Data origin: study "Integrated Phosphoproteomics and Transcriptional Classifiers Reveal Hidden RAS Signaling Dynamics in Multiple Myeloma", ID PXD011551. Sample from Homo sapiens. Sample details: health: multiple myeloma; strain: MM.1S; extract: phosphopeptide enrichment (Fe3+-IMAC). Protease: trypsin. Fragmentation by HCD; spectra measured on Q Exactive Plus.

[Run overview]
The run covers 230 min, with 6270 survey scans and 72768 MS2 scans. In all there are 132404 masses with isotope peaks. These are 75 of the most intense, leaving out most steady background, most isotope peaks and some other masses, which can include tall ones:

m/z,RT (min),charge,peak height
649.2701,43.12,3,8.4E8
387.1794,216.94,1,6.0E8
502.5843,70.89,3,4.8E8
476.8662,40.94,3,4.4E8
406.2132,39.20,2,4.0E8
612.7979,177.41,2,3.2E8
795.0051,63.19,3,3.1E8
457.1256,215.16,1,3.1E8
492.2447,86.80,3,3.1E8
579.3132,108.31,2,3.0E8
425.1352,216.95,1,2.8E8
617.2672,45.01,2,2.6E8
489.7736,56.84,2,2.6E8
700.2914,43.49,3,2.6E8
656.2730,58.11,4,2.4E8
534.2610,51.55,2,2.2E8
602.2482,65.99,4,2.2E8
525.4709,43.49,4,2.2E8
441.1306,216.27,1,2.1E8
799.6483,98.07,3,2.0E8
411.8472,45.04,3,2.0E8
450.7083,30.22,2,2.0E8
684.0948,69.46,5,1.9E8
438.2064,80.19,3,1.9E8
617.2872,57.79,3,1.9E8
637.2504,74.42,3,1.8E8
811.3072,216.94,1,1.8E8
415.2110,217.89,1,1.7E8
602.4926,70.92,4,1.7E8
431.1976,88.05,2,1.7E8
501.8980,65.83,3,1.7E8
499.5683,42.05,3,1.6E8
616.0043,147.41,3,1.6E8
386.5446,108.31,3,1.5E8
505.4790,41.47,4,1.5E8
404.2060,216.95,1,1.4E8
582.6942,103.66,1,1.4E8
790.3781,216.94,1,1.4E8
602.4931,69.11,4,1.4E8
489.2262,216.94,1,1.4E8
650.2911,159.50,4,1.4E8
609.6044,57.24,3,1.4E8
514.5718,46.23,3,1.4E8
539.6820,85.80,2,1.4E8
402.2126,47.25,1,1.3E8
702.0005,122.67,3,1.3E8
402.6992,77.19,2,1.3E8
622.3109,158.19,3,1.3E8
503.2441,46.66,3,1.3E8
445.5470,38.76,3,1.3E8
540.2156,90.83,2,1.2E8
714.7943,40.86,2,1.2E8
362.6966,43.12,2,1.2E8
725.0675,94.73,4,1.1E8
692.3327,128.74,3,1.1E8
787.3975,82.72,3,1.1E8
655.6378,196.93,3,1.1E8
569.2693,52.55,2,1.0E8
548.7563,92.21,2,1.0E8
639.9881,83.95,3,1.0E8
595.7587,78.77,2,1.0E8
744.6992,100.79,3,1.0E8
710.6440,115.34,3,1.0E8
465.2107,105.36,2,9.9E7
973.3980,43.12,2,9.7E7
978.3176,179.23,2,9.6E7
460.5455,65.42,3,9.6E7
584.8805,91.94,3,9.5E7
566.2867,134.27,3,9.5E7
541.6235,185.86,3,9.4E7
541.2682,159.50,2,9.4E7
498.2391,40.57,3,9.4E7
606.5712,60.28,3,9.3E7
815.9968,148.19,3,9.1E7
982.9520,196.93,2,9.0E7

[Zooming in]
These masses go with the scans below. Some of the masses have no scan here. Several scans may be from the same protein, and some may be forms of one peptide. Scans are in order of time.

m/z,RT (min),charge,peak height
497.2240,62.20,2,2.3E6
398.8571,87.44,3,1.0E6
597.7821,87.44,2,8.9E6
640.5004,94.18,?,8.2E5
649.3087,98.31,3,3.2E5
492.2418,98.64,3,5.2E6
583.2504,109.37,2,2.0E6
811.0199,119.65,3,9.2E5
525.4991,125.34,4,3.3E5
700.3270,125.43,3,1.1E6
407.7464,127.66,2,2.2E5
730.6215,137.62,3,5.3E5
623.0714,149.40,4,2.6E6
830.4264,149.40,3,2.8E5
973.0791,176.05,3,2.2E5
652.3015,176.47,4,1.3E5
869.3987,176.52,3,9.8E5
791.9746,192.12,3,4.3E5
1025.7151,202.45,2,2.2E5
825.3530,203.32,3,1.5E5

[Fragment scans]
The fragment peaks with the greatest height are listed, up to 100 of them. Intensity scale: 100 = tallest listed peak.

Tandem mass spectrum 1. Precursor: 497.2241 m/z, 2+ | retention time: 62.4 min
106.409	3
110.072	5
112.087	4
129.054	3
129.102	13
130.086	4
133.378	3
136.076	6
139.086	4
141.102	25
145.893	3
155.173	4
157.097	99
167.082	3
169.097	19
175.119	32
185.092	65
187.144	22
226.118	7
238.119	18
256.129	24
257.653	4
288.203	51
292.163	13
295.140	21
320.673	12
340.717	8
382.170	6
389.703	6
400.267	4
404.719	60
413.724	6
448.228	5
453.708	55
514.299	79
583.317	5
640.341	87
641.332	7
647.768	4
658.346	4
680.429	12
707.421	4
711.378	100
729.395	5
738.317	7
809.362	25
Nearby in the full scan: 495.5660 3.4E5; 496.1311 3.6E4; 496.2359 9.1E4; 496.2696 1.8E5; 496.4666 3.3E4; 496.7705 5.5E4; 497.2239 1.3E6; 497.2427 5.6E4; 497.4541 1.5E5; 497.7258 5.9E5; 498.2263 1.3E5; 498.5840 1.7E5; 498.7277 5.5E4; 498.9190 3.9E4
Labelled peaks: 175.119: y1 +R, 288.203: y2 +L, 514.299: y4 +PE, 257.653: y4 2+, 738.317: y6 +GS(+79.97), 809.362: y7 +A, 453.708: y8 2+ +P, 185.092: b2 +SP, 256.129: b3 +A, 583.317: y5-H3PO4, 292.163: y5-H3PO4 2+, 640.341: y6-H3PO4, 320.673: y6-H3PO4 2+, 711.378: y7-H3PO4, 404.719: y8-H3PO4 2+, 167.082: b2-H2O, 238.119: b3-H2O, 295.140: b4-H2O, 382.170: b5-H3PO4, 157.097: a2, 141.102: internal PA-CO, 169.097: internal PA, 226.118: internal PAG, 112.087: R-NH3 immonium
What it could be: {"SPAGS(+79.97)PELR": "99%"}

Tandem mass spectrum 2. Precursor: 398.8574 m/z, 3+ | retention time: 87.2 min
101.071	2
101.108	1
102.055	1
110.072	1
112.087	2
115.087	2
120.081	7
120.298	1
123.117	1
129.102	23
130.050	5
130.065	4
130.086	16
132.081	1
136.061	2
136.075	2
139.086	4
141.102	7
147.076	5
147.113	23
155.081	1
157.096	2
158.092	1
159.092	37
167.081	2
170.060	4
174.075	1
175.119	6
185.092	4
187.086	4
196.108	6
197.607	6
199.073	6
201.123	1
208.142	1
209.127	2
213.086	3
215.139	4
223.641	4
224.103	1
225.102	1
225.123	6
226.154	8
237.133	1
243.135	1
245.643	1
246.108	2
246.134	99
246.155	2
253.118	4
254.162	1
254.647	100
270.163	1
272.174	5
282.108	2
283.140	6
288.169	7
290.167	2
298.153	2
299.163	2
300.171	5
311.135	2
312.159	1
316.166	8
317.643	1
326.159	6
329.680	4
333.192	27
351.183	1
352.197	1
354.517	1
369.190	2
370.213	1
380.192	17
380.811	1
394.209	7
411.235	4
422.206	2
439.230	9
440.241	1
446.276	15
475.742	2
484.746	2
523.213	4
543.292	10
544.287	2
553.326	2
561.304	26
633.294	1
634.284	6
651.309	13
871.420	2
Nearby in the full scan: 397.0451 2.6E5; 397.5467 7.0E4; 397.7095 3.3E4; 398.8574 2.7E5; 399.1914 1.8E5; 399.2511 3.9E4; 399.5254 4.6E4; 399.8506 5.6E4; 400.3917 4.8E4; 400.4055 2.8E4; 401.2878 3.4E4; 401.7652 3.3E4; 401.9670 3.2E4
Labelled peaks: 147.113: y1 +K, 333.192: y2 +W, 446.276: y3 +L, 223.641: y3 2+, 561.304: y4 +D, 329.680: y5 2+ +P, 226.154: b2 +KP, 157.096: b3 2+ +S, 370.213: b4 +G, 129.102: y1-H2O, 130.086: y1-NH3, 316.166: y2-NH3, 543.292: y4-H2O, 484.746: y9-H3PO4 2+, 208.142: b2-H2O, 209.127: b2-NH3, 352.197: b4-H2O, 439.230: b5-H3PO4, 651.309: b7-H3PO4, 326.159: b7-H3PO4 2+, 475.742: b9-H3PO4 2+, 101.108: a1, 159.092: W immonium
What it could be: {"KPSGS(+79.97)PDLWK": "90%", "KPS(+79.97)GSPDLWK": "5%"}
Positional isomers that this scan does not fully resolve.

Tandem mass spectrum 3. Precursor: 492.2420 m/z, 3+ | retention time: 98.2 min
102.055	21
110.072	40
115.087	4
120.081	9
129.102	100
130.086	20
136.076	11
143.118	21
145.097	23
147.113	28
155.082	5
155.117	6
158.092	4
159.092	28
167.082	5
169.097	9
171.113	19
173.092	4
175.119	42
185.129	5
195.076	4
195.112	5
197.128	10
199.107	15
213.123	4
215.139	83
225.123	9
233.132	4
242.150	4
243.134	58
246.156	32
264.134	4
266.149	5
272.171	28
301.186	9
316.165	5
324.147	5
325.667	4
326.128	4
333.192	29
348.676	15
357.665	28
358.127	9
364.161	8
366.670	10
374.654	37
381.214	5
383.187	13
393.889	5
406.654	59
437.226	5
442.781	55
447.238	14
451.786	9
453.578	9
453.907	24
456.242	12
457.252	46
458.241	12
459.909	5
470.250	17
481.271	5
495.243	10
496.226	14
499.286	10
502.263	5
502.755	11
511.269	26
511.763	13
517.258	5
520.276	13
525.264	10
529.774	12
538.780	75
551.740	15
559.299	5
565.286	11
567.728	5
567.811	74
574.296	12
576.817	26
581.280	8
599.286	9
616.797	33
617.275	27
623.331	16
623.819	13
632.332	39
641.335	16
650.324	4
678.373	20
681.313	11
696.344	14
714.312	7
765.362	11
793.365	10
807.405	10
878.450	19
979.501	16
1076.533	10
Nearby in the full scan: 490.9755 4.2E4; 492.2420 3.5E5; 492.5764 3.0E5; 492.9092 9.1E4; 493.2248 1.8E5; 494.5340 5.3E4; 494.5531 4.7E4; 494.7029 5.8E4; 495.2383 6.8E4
Labelled peaks: 147.113: y1 +K, 333.192: y2 +W, 470.250: y3 +H, 599.286: y4 +E, 696.344: y5 +P, 348.676: y5 2+, 301.186: b3 +KTA, 499.286: b5 +PT, 129.102: y1-H2O, 130.086: y1-NH3, 316.165: y2-NH3, 581.280: y4-H2O, 765.362: y6-H3PO4, 383.187: y6-H3PO4 2+, 878.450: y7-H3PO4, 979.501: y8-H3PO4, 538.780: y9-H3PO4 2+, 574.296: y10-H3PO4 2+, 213.123: b2-NH3, 381.214: b4-NH3, 481.271: b5-H2O, 364.161: internal PEH, 102.055: E immonium, 110.072: H immonium, 159.092: W immonium
What it could be: {"KTAPTLS(+79.97)PEHWK": "98%"}

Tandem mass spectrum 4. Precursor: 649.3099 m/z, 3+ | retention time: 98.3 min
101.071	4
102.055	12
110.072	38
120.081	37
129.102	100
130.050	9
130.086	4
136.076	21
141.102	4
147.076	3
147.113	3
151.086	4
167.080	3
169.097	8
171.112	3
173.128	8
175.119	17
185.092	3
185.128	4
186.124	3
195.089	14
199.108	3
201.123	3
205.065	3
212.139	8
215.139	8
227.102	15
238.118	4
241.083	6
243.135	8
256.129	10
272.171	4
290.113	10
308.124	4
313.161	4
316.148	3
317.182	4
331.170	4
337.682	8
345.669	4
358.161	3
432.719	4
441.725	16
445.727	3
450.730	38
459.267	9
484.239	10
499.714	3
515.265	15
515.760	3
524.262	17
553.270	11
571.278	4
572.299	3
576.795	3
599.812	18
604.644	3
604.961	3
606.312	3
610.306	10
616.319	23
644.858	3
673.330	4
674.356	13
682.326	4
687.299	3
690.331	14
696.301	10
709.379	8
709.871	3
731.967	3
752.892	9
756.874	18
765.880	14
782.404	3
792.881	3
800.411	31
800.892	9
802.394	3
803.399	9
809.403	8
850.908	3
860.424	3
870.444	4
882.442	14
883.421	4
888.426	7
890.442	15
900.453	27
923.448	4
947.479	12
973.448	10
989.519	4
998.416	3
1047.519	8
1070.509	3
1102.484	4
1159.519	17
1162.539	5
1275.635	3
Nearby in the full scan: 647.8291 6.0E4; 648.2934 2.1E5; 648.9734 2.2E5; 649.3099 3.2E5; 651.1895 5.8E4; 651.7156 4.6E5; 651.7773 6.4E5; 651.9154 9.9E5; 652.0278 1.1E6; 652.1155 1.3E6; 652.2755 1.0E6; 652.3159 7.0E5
Labelled peaks: 175.119: y1 +R, 998.416: y8, 499.714: y8 2+, 687.299: y11 2+ +LDF, 317.182: b3 +KTS, 243.135: b5 2+ +PA, 572.299: b6 +S, 800.411: b8 +LD, 947.479: b9 +F, 802.394: b15 2+, 331.170: y3-H3PO4, 459.267: y4-H3PO4, 674.356: y6-H3PO4, 337.682: y6-H3PO4 2+, 803.399: y7-H3PO4, 900.453: y8-H3PO4, 450.730: y8-H3PO4 2+, 1047.519: y9-H3PO4, 524.262: y9-H3PO4 2+, 1162.539: y10-H3PO4, 1275.635: y11-H3PO4, 765.880: y14-H3PO4 2+, 809.403: y15-H3PO4 2+, 212.139: b2-H2O, 199.108: b4-NH3 2+, 782.404: b8-H2O, 616.319: prec-H3PO4 3+, 238.118: internal SPA-H2O, 256.129: internal SPA, 316.148: internal SLD, 484.239: internal PASLD, 101.071: Q immonium, 102.055: E immonium, 120.081: F immonium
What it could be: {"KTSPASLDFPESQKSS(+79.97)R with an M+1 precursor": "75%", "KTSPASLDFPESQKS(+79.97)SR with an M+1 precursor": "25%"}
Positional isomers that this scan does not fully resolve.

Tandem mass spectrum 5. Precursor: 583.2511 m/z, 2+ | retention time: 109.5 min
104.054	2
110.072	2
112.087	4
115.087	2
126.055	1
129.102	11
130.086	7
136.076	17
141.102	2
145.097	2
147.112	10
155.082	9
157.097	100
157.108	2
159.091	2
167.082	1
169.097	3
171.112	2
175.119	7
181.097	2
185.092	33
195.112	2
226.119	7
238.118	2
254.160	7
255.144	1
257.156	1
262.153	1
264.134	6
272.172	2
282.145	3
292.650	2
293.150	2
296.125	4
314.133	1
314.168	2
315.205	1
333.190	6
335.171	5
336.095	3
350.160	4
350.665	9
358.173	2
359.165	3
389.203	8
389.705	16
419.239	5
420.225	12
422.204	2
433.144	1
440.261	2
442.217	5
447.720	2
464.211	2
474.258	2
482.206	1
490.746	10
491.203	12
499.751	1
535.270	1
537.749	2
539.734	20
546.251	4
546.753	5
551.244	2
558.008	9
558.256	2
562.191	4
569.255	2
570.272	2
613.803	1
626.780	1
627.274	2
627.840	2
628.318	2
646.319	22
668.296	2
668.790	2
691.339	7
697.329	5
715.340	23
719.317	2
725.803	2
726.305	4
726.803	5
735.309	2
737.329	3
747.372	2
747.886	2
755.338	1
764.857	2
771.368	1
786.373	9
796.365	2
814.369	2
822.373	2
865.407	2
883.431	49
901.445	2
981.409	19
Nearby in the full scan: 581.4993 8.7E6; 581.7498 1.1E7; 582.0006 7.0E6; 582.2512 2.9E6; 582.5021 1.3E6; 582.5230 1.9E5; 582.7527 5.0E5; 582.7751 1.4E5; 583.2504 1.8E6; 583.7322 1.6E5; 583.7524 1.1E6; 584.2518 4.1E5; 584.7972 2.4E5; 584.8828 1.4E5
Labelled peaks: 147.112: y1 +K, 333.190: y2 +W, 420.225: y3 +S, 646.319: y5 +PE, 981.409: y8 +PAS(+79.97), 491.203: y8 2+, 539.734: y9 2+ +P, 185.092: b2 +SP, 282.145: b3 +P, 129.102: y1-H2O, 130.086: y1-NH3, 715.340: y6-H3PO4, 358.173: y6-H3PO4 2+, 786.373: y7-H3PO4, 883.431: y8-H3PO4, 442.217: y8-H3PO4 2+, 482.206: y8-H2O 2+, 490.746: y9-H3PO4 2+, 167.082: b2-H2O, 264.134: b3-H2O, 335.171: b4-H2O, 422.204: b5-H3PO4, 157.097: a2, 141.102: internal PA-CO, 169.097: internal PA, 195.112: internal PP, 296.125: internal PES-H2O, 314.133: internal PES, 336.095: internal PAS(+79.97), 562.191: internal PAS(+79.97)PE, 159.091: W immonium
What it could be: {"SPPAS(+79.97)PESWK": "99%"}

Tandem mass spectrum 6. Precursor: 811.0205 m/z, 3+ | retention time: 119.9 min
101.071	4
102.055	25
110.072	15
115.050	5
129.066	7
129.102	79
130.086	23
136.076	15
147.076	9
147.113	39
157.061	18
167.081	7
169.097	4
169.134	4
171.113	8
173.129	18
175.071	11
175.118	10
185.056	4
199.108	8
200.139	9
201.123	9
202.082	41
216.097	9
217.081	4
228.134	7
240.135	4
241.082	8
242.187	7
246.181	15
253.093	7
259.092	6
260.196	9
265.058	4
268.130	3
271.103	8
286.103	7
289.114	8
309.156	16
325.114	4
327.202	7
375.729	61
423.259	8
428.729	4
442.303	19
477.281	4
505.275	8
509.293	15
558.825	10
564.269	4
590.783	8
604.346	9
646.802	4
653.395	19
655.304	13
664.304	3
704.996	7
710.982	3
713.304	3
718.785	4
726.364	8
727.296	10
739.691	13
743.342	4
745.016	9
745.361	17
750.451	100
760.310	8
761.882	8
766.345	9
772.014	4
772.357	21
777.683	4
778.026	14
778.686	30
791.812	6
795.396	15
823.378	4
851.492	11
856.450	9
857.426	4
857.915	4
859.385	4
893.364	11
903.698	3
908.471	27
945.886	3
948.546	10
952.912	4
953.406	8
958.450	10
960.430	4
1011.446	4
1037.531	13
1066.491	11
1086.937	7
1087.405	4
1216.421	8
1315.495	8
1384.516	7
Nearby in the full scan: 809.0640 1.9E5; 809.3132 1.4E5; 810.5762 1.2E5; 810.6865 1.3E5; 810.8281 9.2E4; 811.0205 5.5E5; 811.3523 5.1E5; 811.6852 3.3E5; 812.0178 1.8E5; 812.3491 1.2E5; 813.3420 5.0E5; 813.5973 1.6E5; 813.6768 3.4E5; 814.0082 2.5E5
Labelled peaks: 147.113: y1 +K, 260.196: y2 +I, 423.259: y3 +Y, 726.364: y6 +SSE, 893.364: y7 +S(+79.97), 242.187: b2 +LK, 856.450: b7, 428.729: b7 2+, 713.304: b12 2+, 129.102: y1-H2O, 130.086: y1-NH3, 795.396: y7-H3PO4, 908.471: y8-H3PO4, 564.269: b10-H3PO4 2+, 664.304: b12-H3PO4 2+, 101.071: Q immonium, 102.055: E immonium, 136.076: Y immonium
What it could be: {"LKKDNQESS(+79.97)DAELS(+79.97)SSEYIK": "50%", "LKKDNQES(+79.97)SDAELS(+79.97)SSEYIK": "45%"}
Positional isomers that this scan does not fully resolve.
Apparently also in the isolation window: SNSQSDSHDEEVS(+79.97)PTPPNPVVK (3+, m/z 810.69): 202.082: b2, 246.181: y2, 289.114: b3, 442.303: y4, 653.395: y6, 750.451: y7, 851.492: y8, 948.546: y9, 1315.495: b12

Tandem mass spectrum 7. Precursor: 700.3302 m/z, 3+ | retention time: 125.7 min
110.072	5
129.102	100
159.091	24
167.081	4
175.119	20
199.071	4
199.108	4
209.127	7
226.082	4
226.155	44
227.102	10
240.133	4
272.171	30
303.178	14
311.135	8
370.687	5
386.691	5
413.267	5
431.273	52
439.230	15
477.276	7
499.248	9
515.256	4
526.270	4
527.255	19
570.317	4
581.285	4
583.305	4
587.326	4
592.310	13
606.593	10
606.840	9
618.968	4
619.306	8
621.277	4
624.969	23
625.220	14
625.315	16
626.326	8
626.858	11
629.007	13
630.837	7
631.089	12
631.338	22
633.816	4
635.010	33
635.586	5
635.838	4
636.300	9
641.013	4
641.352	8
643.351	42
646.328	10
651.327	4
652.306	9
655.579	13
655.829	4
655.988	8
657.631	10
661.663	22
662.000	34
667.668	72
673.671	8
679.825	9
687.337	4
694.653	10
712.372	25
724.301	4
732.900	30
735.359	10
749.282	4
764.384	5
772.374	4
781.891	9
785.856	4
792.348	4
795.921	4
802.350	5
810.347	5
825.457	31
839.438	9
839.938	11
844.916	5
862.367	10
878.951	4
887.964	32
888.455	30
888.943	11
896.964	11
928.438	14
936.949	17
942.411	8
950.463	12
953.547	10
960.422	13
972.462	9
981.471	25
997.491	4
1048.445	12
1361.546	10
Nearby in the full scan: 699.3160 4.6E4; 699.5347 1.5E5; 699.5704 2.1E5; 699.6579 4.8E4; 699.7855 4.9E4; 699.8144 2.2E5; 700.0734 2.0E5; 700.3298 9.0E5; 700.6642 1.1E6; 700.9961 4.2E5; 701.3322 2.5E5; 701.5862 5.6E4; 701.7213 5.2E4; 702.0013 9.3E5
Labelled peaks: 431.273: y3 +QRK, 643.351: y5 +PD, 810.347: y6 +S(+79.97), 526.270: y8 2+ +KL, 619.306: y9 2+ +W, 781.891: y12 2+ +PDL, 657.631: y16 3+, 226.155: b2 +KP, 749.282: b7, 862.367: b8 +L, 1048.445: b9 +W, 129.102: y1-H2O, 626.326: y5-NH3, 712.372: y6-H3PO4, 792.348: y6-H2O, 825.457: y7-H3PO4, 953.547: y8-H3PO4, 477.276: y8-H3PO4 2+, 570.317: y9-H3PO4 2+, 626.858: y10-H3PO4 2+, 732.900: y12-H3PO4 2+, 844.916: y14-H3PO4 2+, 936.949: y16-H3PO4 2+, 209.127: b2-NH3, 439.230: b5-H3PO4, 764.384: b8-H3PO4, 950.463: b9-H3PO4, 679.825: b12-H3PO4 2+, 785.856: b14-H3PO4 2+, 667.668: prec-H3PO4 3+, 694.653: prec-NH3 3+, 159.091: W immonium
What it could be: {"KPSGS(+79.97)PDLWKLS(+79.97)PDQRK": "95%", "KPS(+79.97)GSPDLWKLS(+79.97)PDQRK": "5%"}
Positional isomers that this scan does not fully resolve.

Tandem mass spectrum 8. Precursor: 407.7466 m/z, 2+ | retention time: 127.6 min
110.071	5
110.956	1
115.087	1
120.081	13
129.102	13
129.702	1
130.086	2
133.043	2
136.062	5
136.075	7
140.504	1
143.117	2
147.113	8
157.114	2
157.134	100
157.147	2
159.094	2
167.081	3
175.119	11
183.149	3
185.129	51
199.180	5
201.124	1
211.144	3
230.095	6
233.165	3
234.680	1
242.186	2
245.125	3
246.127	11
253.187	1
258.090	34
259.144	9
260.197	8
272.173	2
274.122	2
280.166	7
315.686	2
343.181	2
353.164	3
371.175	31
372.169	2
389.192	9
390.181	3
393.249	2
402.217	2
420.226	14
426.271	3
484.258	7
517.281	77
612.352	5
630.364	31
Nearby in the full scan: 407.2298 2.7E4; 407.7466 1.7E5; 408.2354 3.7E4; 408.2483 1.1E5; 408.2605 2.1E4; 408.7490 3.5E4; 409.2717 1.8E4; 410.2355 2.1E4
Labelled peaks: 147.113: y1 +K, 260.197: y2 +I, 420.226: y3 +C(+57.02), 517.281: y4 +P, 259.144: y4 2+, 630.364: y5 +L, 315.686: y5 2+, 185.129: b2 +AI, 129.102: y1-H2O, 130.086: y1-NH3, 242.186: y2-H2O, 402.217: y3-H2O, 157.134: a2, 183.149: internal LP-CO, 211.144: internal LP, 230.095: internal PC(+57.02)-CO, 246.127: internal C(+57.02)I-CO, 258.090: internal PC(+57.02), 274.122: internal C(+57.02)I, 371.175: internal LPC(+57.02), 484.258: internal ILPC(+57.02), 133.043: C(cam) immonium
What it could be: {"AILPC(+57.02)IK": "55%", "AIIPC(+57.02)IK": "35%"}
The I/L forms fit the peaks equally well.

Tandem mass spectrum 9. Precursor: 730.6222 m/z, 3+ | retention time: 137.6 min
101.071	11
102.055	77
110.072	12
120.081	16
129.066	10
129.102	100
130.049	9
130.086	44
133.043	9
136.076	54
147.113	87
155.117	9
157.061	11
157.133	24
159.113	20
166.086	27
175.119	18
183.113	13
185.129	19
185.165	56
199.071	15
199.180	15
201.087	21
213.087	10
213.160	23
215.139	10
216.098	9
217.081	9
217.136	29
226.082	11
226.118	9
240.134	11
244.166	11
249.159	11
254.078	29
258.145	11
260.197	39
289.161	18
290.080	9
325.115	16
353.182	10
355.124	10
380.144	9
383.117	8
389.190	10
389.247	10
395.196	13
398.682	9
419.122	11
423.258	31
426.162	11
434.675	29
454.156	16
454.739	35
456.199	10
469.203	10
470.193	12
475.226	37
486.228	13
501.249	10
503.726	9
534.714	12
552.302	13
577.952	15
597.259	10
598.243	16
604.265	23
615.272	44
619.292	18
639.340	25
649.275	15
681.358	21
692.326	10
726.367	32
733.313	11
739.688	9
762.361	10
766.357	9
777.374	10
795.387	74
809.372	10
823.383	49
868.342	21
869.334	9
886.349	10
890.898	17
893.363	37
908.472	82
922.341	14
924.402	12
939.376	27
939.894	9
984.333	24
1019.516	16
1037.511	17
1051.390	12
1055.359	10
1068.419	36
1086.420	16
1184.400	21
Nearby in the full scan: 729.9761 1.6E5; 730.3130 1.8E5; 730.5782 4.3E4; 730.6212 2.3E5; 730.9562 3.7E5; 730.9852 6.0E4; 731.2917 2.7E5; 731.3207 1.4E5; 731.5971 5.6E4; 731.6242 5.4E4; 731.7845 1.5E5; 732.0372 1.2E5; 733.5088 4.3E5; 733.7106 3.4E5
Labelled peaks: 147.113: y1 +K, 260.197: y2 +I, 423.258: y3 +Y, 552.302: y4 +E, 639.340: y5 +S, 726.367: y6 +S, 893.363: y7 +S(+79.97), 503.726: y8 2+ +L, 486.228: b4, 615.272: b5 +E, 984.333: b8 +S(+79.97)SD, 1055.359: b9 +A, 1184.400: b10 +E, 129.102: y1-H2O, 130.086: y1-NH3, 795.387: y7-H3PO4, 908.472: y8-H3PO4, 454.739: y8-H3PO4 2+, 1037.511: y9-H3PO4, 226.118: b2-H2O, 469.203: b4-NH3, 597.259: b5-H2O, 598.243: b5-NH3, 886.349: b8-H3PO4, 1086.420: b10-H3PO4, 380.144: internal SEY, 101.071: Q immonium, 102.055: E immonium, 136.076: Y immonium
What it could be: {"KDNQES(+79.97)SDAELS(+79.97)SSEYIK": "70%", "KDNQESS(+79.97)DAELS(+79.97)SSEYIK": "25%"}
Positional isomers that this scan does not fully resolve.

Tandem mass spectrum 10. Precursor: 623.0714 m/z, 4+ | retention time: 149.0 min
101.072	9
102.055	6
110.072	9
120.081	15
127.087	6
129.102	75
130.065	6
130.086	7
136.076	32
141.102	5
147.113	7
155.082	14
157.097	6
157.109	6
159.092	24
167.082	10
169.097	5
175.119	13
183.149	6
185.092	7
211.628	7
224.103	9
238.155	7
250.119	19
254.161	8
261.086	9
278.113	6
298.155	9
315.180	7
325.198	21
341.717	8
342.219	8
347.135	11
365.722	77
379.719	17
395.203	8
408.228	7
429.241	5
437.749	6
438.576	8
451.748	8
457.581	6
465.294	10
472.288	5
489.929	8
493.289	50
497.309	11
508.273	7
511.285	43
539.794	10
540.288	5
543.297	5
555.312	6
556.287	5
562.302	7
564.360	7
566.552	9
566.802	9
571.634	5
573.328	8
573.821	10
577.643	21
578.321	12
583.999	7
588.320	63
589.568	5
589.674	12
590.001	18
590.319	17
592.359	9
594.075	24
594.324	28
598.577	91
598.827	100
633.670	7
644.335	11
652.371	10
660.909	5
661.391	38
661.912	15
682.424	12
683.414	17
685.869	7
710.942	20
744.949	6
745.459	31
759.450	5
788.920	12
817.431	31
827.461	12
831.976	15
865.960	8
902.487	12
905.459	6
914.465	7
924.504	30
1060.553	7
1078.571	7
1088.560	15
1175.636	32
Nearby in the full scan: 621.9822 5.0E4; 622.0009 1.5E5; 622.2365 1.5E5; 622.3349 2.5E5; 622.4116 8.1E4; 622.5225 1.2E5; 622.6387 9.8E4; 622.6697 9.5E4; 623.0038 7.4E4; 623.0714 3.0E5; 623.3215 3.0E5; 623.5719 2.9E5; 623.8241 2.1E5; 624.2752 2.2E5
Labelled peaks: 147.113: y1 +K, 827.461: y7, 924.504: y8 +P, 511.285: y9 2+ +P, 1078.571: y10 +G, 539.794: y10 2+, 1175.636: y11 +P, 588.320: y11 2+, 652.371: y12 2+ +K, 788.920: y14 2+ +SW, 817.431: y15 2+ +G, 865.960: y16 2+ +P, 577.643: y16 3+, 254.161: b2 +RP, 325.198: b3 +A, 211.628: b4 2+ +P, 493.289: b5 +A, 592.359: b6 +V, 129.102: y1-H2O, 130.086: y1-NH3, 315.180: y2-H2O, 1060.553: y10-H2O, 379.719: b8-H3PO4 2+, 408.228: b9-H3PO4 2+, 902.487: b10-H3PO4, 451.748: b10-H3PO4 2+, 1088.560: b11-H3PO4, 685.869: b14-H3PO4 2+, 465.294: a5, 564.360: a6, 598.577: prec-H3PO4 4+, 556.287: internal PGSWK, 159.092: W immonium, 598.827: prec-H3PO4 4+ iso1
What it could be: {"RPAPAVS(+79.97)PGSWKPGPPGSPRPWK": "99%"}

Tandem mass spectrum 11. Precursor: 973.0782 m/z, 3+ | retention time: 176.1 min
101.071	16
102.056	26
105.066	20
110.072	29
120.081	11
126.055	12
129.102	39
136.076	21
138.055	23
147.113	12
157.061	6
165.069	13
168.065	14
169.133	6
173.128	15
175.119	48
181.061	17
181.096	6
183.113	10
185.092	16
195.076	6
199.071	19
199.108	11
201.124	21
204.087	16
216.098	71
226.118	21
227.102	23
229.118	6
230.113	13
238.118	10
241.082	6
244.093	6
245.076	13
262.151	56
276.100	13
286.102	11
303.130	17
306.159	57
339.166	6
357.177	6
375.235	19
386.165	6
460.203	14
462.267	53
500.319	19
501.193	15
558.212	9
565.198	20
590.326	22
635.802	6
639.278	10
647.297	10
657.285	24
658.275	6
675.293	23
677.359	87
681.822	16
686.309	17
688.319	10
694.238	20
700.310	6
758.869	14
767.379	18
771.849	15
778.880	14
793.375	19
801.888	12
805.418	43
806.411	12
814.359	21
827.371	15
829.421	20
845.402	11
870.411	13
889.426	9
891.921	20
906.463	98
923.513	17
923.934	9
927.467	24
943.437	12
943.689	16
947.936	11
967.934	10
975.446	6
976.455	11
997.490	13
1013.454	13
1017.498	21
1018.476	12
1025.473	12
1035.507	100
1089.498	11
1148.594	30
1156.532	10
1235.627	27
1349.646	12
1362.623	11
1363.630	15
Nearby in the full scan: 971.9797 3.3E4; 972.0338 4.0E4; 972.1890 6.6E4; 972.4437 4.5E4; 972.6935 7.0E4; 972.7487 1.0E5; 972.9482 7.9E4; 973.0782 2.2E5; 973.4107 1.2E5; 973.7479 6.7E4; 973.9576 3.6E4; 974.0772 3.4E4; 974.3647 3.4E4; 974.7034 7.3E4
Labelled peaks: 175.119: y1 +R, 262.151: y2 +S, 375.235: y3 +L, 462.267: y4 +S, 590.326: y5 +Q, 677.359: y6 +S, 805.418: y7 +Q, 906.463: y8 +T, 1035.507: y9 +E, 1148.594: y10 +L, 1235.627: y11 +S, 767.379: y14 2+ +PSN, 216.098: b2 +SQ, 303.130: b3 +S, 675.293: b7, 1017.498: y9-H2O, 1018.476: y9-NH3, 758.869: y14-NH3 2+, 801.888: y15-H3PO4 2+, 845.402: y16-H3PO4 2+, 199.071: b2-NH3, 286.102: b3-NH3, 501.193: b5-H2O, 558.212: b6-H2O, 657.285: b7-H2O, 647.297: a7, 173.128: internal LS-CO, 183.113: internal LS-H2O, 185.092: internal PS, 201.124: internal LS, 230.113: internal TQ, 386.165: internal PSNS, 101.071: Q immonium, 102.056: E immonium
What it could be: {"SQSSEGVSS(+79.97)LSSS(+79.97)PSNSLETQSQSLSR with an M+1 precursor": "35%", "SQSSEGVSSLS(+79.97)SS(+79.97)PSNSLETQSQSLSR with an M+1 precursor": "35%", "SQSSEGVS(+79.97)SLSSS(+79.97)PSNSLETQSQSLSR with an M+1 precursor": "20%", "SQSSEGVSSLSS(+79.97)S(+79.97)PSNSLETQSQSLSR with an M+1 precursor": "5%"}
Positional isomers that this scan does not fully resolve.

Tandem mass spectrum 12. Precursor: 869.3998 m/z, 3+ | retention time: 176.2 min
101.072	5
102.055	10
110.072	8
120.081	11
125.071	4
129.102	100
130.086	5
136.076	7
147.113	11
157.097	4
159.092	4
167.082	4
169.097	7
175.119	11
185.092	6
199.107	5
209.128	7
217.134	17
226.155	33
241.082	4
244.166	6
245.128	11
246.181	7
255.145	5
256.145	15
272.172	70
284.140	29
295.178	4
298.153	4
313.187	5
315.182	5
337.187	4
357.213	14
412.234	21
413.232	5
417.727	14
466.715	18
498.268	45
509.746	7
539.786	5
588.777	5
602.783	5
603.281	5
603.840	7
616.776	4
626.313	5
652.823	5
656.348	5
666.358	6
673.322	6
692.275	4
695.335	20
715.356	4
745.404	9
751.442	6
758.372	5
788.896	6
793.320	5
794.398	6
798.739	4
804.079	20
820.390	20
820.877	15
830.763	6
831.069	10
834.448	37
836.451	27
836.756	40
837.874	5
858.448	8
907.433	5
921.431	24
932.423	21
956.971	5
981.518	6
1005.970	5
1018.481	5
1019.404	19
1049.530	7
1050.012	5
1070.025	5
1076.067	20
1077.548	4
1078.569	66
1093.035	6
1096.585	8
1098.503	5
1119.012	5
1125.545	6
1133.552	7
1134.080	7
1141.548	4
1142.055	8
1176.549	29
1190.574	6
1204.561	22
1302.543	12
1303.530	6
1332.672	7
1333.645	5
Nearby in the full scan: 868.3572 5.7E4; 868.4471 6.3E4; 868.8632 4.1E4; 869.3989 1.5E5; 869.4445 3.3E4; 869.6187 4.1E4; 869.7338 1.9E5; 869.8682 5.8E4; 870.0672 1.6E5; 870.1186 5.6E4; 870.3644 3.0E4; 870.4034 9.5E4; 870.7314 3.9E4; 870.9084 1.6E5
Labelled peaks: 175.119: y1 +R, 272.172: y2 +P, 498.268: y4 +PE, 932.423: y8, 466.715: y8 2+, 1176.549: y10 +PF, 588.777: y10 2+, 652.823: y11 2+ +K, 794.398: y13 2+ +PW, 907.433: y15 2+ +PE, 226.155: b2 +KP, 313.187: b3 +S, 157.097: b3 2+, 626.313: b6 +PSE, 793.320: b7 +S(+79.97), 1019.404: b9 +PE, 1302.543: b11 +PW, 837.874: b14 2+ +KPF, 255.145: y2-NH3, 666.358: y6-H3PO4, 834.448: y8-H3PO4, 417.727: y8-H3PO4 2+, 981.518: y9-H3PO4, 1078.569: y10-H3PO4, 539.786: y10-H3PO4 2+, 603.840: y11-H3PO4 2+, 745.404: y13-H3PO4 2+, 858.448: y15-H3PO4 2+, 1098.503: y19-H3PO4 2+, 209.128: b2-NH3, 295.178: b3-H2O, 695.335: b7-H3PO4, 921.431: b9-H3PO4, 1018.481: b10-H3PO4, 509.746: b10-H3PO4 2+, 1204.561: b11-H3PO4, 602.783: b11-H3PO4 2+, 1332.672: b12-H3PO4, 715.356: b13-H3PO4 2+, 788.896: b14-H3PO4 2+, 1005.970: b18-H3PO4 2+, 1119.012: b20-H3PO4 2+, 167.082: internal PS-H2O, 169.097: internal PA, 185.092: internal PS, 217.134: internal PF-CO, 245.128: internal PF, 256.145: internal PW-CO, 284.140: internal PW, 315.182: internal WK, 412.234: internal PWK, 102.055: E immonium, 120.081: F immonium, 159.092: W immonium, 603.281: b11-H3PO4 2+ iso1
What it could be: {"KPSPSES(+79.97)PEPWKPFPAVS(+79.97)PEPR": "98%"}

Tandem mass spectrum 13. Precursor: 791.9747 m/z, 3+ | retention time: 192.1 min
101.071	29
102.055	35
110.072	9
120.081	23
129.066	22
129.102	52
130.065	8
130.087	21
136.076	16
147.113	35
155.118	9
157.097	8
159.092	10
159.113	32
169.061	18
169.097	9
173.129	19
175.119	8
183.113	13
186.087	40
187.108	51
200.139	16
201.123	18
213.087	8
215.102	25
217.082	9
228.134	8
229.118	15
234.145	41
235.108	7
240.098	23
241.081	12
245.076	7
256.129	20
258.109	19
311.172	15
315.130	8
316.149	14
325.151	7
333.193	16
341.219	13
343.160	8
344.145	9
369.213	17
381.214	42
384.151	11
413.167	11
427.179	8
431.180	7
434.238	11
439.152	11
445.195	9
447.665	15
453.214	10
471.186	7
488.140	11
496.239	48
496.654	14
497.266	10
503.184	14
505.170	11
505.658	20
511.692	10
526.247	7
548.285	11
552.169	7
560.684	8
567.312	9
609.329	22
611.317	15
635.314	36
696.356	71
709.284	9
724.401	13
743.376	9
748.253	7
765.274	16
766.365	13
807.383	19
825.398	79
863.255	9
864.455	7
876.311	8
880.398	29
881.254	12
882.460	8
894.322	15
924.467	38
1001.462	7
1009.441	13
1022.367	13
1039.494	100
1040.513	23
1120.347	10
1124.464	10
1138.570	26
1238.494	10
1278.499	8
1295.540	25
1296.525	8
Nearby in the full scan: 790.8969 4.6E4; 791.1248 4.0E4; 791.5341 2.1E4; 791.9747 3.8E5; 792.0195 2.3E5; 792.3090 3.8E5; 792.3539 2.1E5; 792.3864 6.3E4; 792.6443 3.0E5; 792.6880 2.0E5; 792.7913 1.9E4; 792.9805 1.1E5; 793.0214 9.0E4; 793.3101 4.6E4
Labelled peaks: 147.113: y1 +K, 234.145: y2 +S, 381.214: y3 +F, 496.239: y4 +D, 609.329: y5 +I, 696.356: y6 +S, 825.398: y7 +E, 924.467: y8 +V, 1039.494: y9 +D, 1138.570: y10 +V, 186.087: b2 +GQ, 315.130: b3 +E, 129.102: y1-H2O, 130.087: y1-NH3, 807.383: y7-H2O, 169.061: b2-NH3, 384.151: b4-H3PO4, 471.186: b5-H3PO4, 316.149: internal VES, 343.160: internal QVD, 344.145: internal DVE, 431.180: internal DVES, 445.195: internal ESID, 101.071: Q immonium, 102.055: E immonium, 120.081: F immonium
What it could be: {"GQES(+79.97)SS(+79.97)DQEQVDVESIDFSK": "60%", "GQESS(+79.97)S(+79.97)DQEQVDVESIDFSK": "30%", "GQES(+79.97)S(+79.97)SDQEQVDVESIDFSK": "10%"}
Positional isomers that this scan does not fully resolve.

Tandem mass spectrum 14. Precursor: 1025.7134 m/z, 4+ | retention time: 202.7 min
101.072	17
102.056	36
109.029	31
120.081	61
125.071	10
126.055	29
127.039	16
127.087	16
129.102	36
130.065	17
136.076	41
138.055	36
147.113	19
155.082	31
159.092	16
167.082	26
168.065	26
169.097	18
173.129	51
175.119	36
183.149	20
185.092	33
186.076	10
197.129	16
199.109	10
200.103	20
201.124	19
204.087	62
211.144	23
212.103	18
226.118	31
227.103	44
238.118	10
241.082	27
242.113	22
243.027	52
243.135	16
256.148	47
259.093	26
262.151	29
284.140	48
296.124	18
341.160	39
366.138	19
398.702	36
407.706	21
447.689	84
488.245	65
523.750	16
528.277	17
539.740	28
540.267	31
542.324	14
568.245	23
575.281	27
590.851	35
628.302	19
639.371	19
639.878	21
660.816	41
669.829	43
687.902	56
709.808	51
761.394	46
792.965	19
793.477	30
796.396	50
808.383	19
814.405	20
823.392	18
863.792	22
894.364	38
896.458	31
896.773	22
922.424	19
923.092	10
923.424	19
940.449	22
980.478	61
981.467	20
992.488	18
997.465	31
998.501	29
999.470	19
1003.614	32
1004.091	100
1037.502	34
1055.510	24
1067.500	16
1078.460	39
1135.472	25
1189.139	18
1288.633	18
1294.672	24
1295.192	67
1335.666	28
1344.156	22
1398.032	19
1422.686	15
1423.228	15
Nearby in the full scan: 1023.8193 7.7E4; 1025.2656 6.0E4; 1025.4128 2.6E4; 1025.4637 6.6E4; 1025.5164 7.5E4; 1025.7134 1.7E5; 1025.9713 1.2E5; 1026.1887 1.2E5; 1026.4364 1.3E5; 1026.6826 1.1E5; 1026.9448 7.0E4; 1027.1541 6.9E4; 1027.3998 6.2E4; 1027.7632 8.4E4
Labelled peaks: 175.119: y1 +R, 262.151: y2 +S, 488.245: y4 +PE, 894.364: y8, 447.689: y8 2+, 1078.460: y10 +PS, 539.740: y10 2+, 1135.472: y11 +G, 568.245: y11 2+, 709.808: y13 2+ +PW, 940.449: b8, 997.465: b9 +G, 628.302: y6-H3PO4, 796.396: y8-H3PO4, 398.702: y8-H3PO4 2+, 980.478: y10-H3PO4, 1037.502: y11-H3PO4, 660.816: y13-H3PO4 2+, 922.424: b8-H2O, 923.424: b8-NH3, 101.072: a1, 242.113: internal GPS, 341.160: internal PWG, 102.056: E immonium, 120.081: F immonium, 159.092: W immonium
What it could be: {"QSHFPETLGPPSASS(+79.97)PESPVLAASPEPWGPSPAAS(+79.97)PESR with an M+1 precursor": "30%", "QSHFPETLGPPSASSPES(+79.97)PVLAASPEPWGPSPAAS(+79.97)PESR with an M+1 precursor": "25%", "QSHFPETLGPPSASSPESPVLAAS(+79.97)PEPWGPSPAAS(+79.97)PESR with an M+1 precursor": "15%", "QSHFPETLGPPSAS(+79.97)SPESPVLAASPEPWGPSPAAS(+79.97)PESR with an M+1 precursor": "10%"}
Positional isomers that this scan does not fully resolve.

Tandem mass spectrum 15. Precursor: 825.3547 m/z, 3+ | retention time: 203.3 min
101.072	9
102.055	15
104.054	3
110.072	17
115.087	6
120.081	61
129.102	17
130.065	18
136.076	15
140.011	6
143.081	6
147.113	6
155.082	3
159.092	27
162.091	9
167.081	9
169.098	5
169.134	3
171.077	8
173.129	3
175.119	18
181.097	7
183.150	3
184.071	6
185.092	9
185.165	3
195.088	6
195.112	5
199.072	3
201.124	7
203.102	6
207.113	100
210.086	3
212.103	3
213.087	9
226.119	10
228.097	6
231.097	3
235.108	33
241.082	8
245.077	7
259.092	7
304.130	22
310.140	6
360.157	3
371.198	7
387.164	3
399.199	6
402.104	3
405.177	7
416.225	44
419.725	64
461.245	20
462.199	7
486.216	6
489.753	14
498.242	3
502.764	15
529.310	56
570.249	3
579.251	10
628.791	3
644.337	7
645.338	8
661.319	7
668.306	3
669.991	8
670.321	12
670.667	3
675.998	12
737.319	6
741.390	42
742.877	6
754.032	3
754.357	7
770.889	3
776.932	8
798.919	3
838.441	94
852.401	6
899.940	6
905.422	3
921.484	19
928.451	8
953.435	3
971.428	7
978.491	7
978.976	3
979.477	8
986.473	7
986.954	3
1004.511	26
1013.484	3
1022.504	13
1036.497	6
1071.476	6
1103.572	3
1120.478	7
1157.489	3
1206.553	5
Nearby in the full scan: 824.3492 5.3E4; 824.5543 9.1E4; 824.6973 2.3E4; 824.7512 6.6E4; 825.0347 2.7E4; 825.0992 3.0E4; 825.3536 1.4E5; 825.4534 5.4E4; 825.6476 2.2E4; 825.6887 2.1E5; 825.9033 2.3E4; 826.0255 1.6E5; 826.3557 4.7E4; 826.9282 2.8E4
Labelled peaks: 175.119: y1 +R, 416.225: y4 +PGS, 529.310: y5 +I, 644.337: y6 +D, 741.390: y7 +P, 371.198: y7 2+, 838.441: y8 +P, 419.725: y8 2+, 1120.478: y20 2+, 235.108: b2 +SF, 402.104: b3 +S(+79.97), 399.199: y4-NH3, 921.484: y9-H3PO4, 461.245: y9-H3PO4 2+, 905.422: y16-H2O 2+, 304.130: b3-H3PO4, 405.177: b4-H3PO4, 462.199: b5-H3PO4, 971.428: b10-H3PO4, 486.216: b10-H3PO4 2+, 579.251: b11-H3PO4 2+, 628.791: b12-H3PO4 2+, 207.113: a2, 155.082: internal PG, 173.129: internal VT-CO, 185.092: internal PD-CO, 195.088: internal GH, 195.112: internal PP, 201.124: internal VT, 213.087: internal PD, 310.140: internal PPD, 110.072: H immonium, 120.081: F immonium, 159.092: W immonium
What it could be: {"SFS(+79.97)TGSDLGHWVTT(+79.97)PPDIPGSR": "75%", "SFSTGS(+79.97)DLGHWVTT(+79.97)PPDIPGSR": "10%", "SFST(+79.97)GSDLGHWVTT(+79.97)PPDIPGSR": "5%"}
Positional isomers that this scan does not fully resolve.

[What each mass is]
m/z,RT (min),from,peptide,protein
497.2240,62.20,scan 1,SPAGS(+79.97)PELR,CHAMP1
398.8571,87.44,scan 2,KPSGS(+79.97)PDLWK (site uncertain),CHAMP1
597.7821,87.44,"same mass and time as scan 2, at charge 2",KPSGS(+79.97)PDLWK (site uncertain),CHAMP1
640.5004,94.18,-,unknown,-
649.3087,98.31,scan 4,KTSPASLDFPESQKSS(+79.97)R with an M+1 precursor (site uncertain),CHAMP1
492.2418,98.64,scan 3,KTAPTLS(+79.97)PEHWK,CHAMP1
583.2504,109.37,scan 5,SPPAS(+79.97)PESWK,CHAMP1
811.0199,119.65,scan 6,LKKDNQESS(+79.97)DAELS(+79.97)SSEYIK (site uncertain),CHAMP1
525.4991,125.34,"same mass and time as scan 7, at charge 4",KPSGS(+79.97)PDLWKLS(+79.97)PDQRK (site uncertain),CHAMP1
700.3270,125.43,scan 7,KPSGS(+79.97)PDLWKLS(+79.97)PDQRK (site uncertain),CHAMP1
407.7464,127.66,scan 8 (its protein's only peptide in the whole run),AILPC(+57.02)IK (I or L uncertain),EIF4A1 (or a close relative) (rests on one peptide)
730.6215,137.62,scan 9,KDNQES(+79.97)SDAELS(+79.97)SSEYIK (site uncertain),CHAMP1
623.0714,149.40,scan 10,RPAPAVS(+79.97)PGSWKPGPPGSPRPWK,CHAMP1
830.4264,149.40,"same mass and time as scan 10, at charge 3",RPAPAVS(+79.97)PGSWKPGPPGSPRPWK,CHAMP1
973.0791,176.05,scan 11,SQSSEGVSS(+79.97)LSSS(+79.97)PSNSLETQSQSLSR with an M+1 precursor (site uncertain),UBE4B
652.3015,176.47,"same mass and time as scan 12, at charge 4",KPSPSES(+79.97)PEPWKPFPAVS(+79.97)PEPR,CHAMP1
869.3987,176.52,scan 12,KPSPSES(+79.97)PEPWKPFPAVS(+79.97)PEPR,CHAMP1
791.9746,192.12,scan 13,GQES(+79.97)SS(+79.97)DQEQVDVESIDFSK (site uncertain),CHAMP1
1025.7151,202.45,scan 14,QSHFPETLGPPSASS(+79.97)PESPVLAASPEPWGPSPAAS(+79.97)PESR with an M+1 precursor (only a guess),"CHAMP1, if the peptide is right"
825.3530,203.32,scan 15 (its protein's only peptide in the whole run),SFS(+79.97)TGSDLGHWVTT(+79.97)PPDIPGSR (site uncertain),SLC25A46 (rests on one peptide)

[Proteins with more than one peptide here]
- Scans 1, 2, 3, 4, 5, 6, 7, 9, 10, 12 and 13: 11 peptides of Chromosome alignment-maintaining phosphoprotein 1 (CHAMP1, Q96JM3). These scans cover residues 280-324, 382-391, 399-410, 432-473, 619-638 and 648-667 of its 812 residues. Scan 14 may belong here too.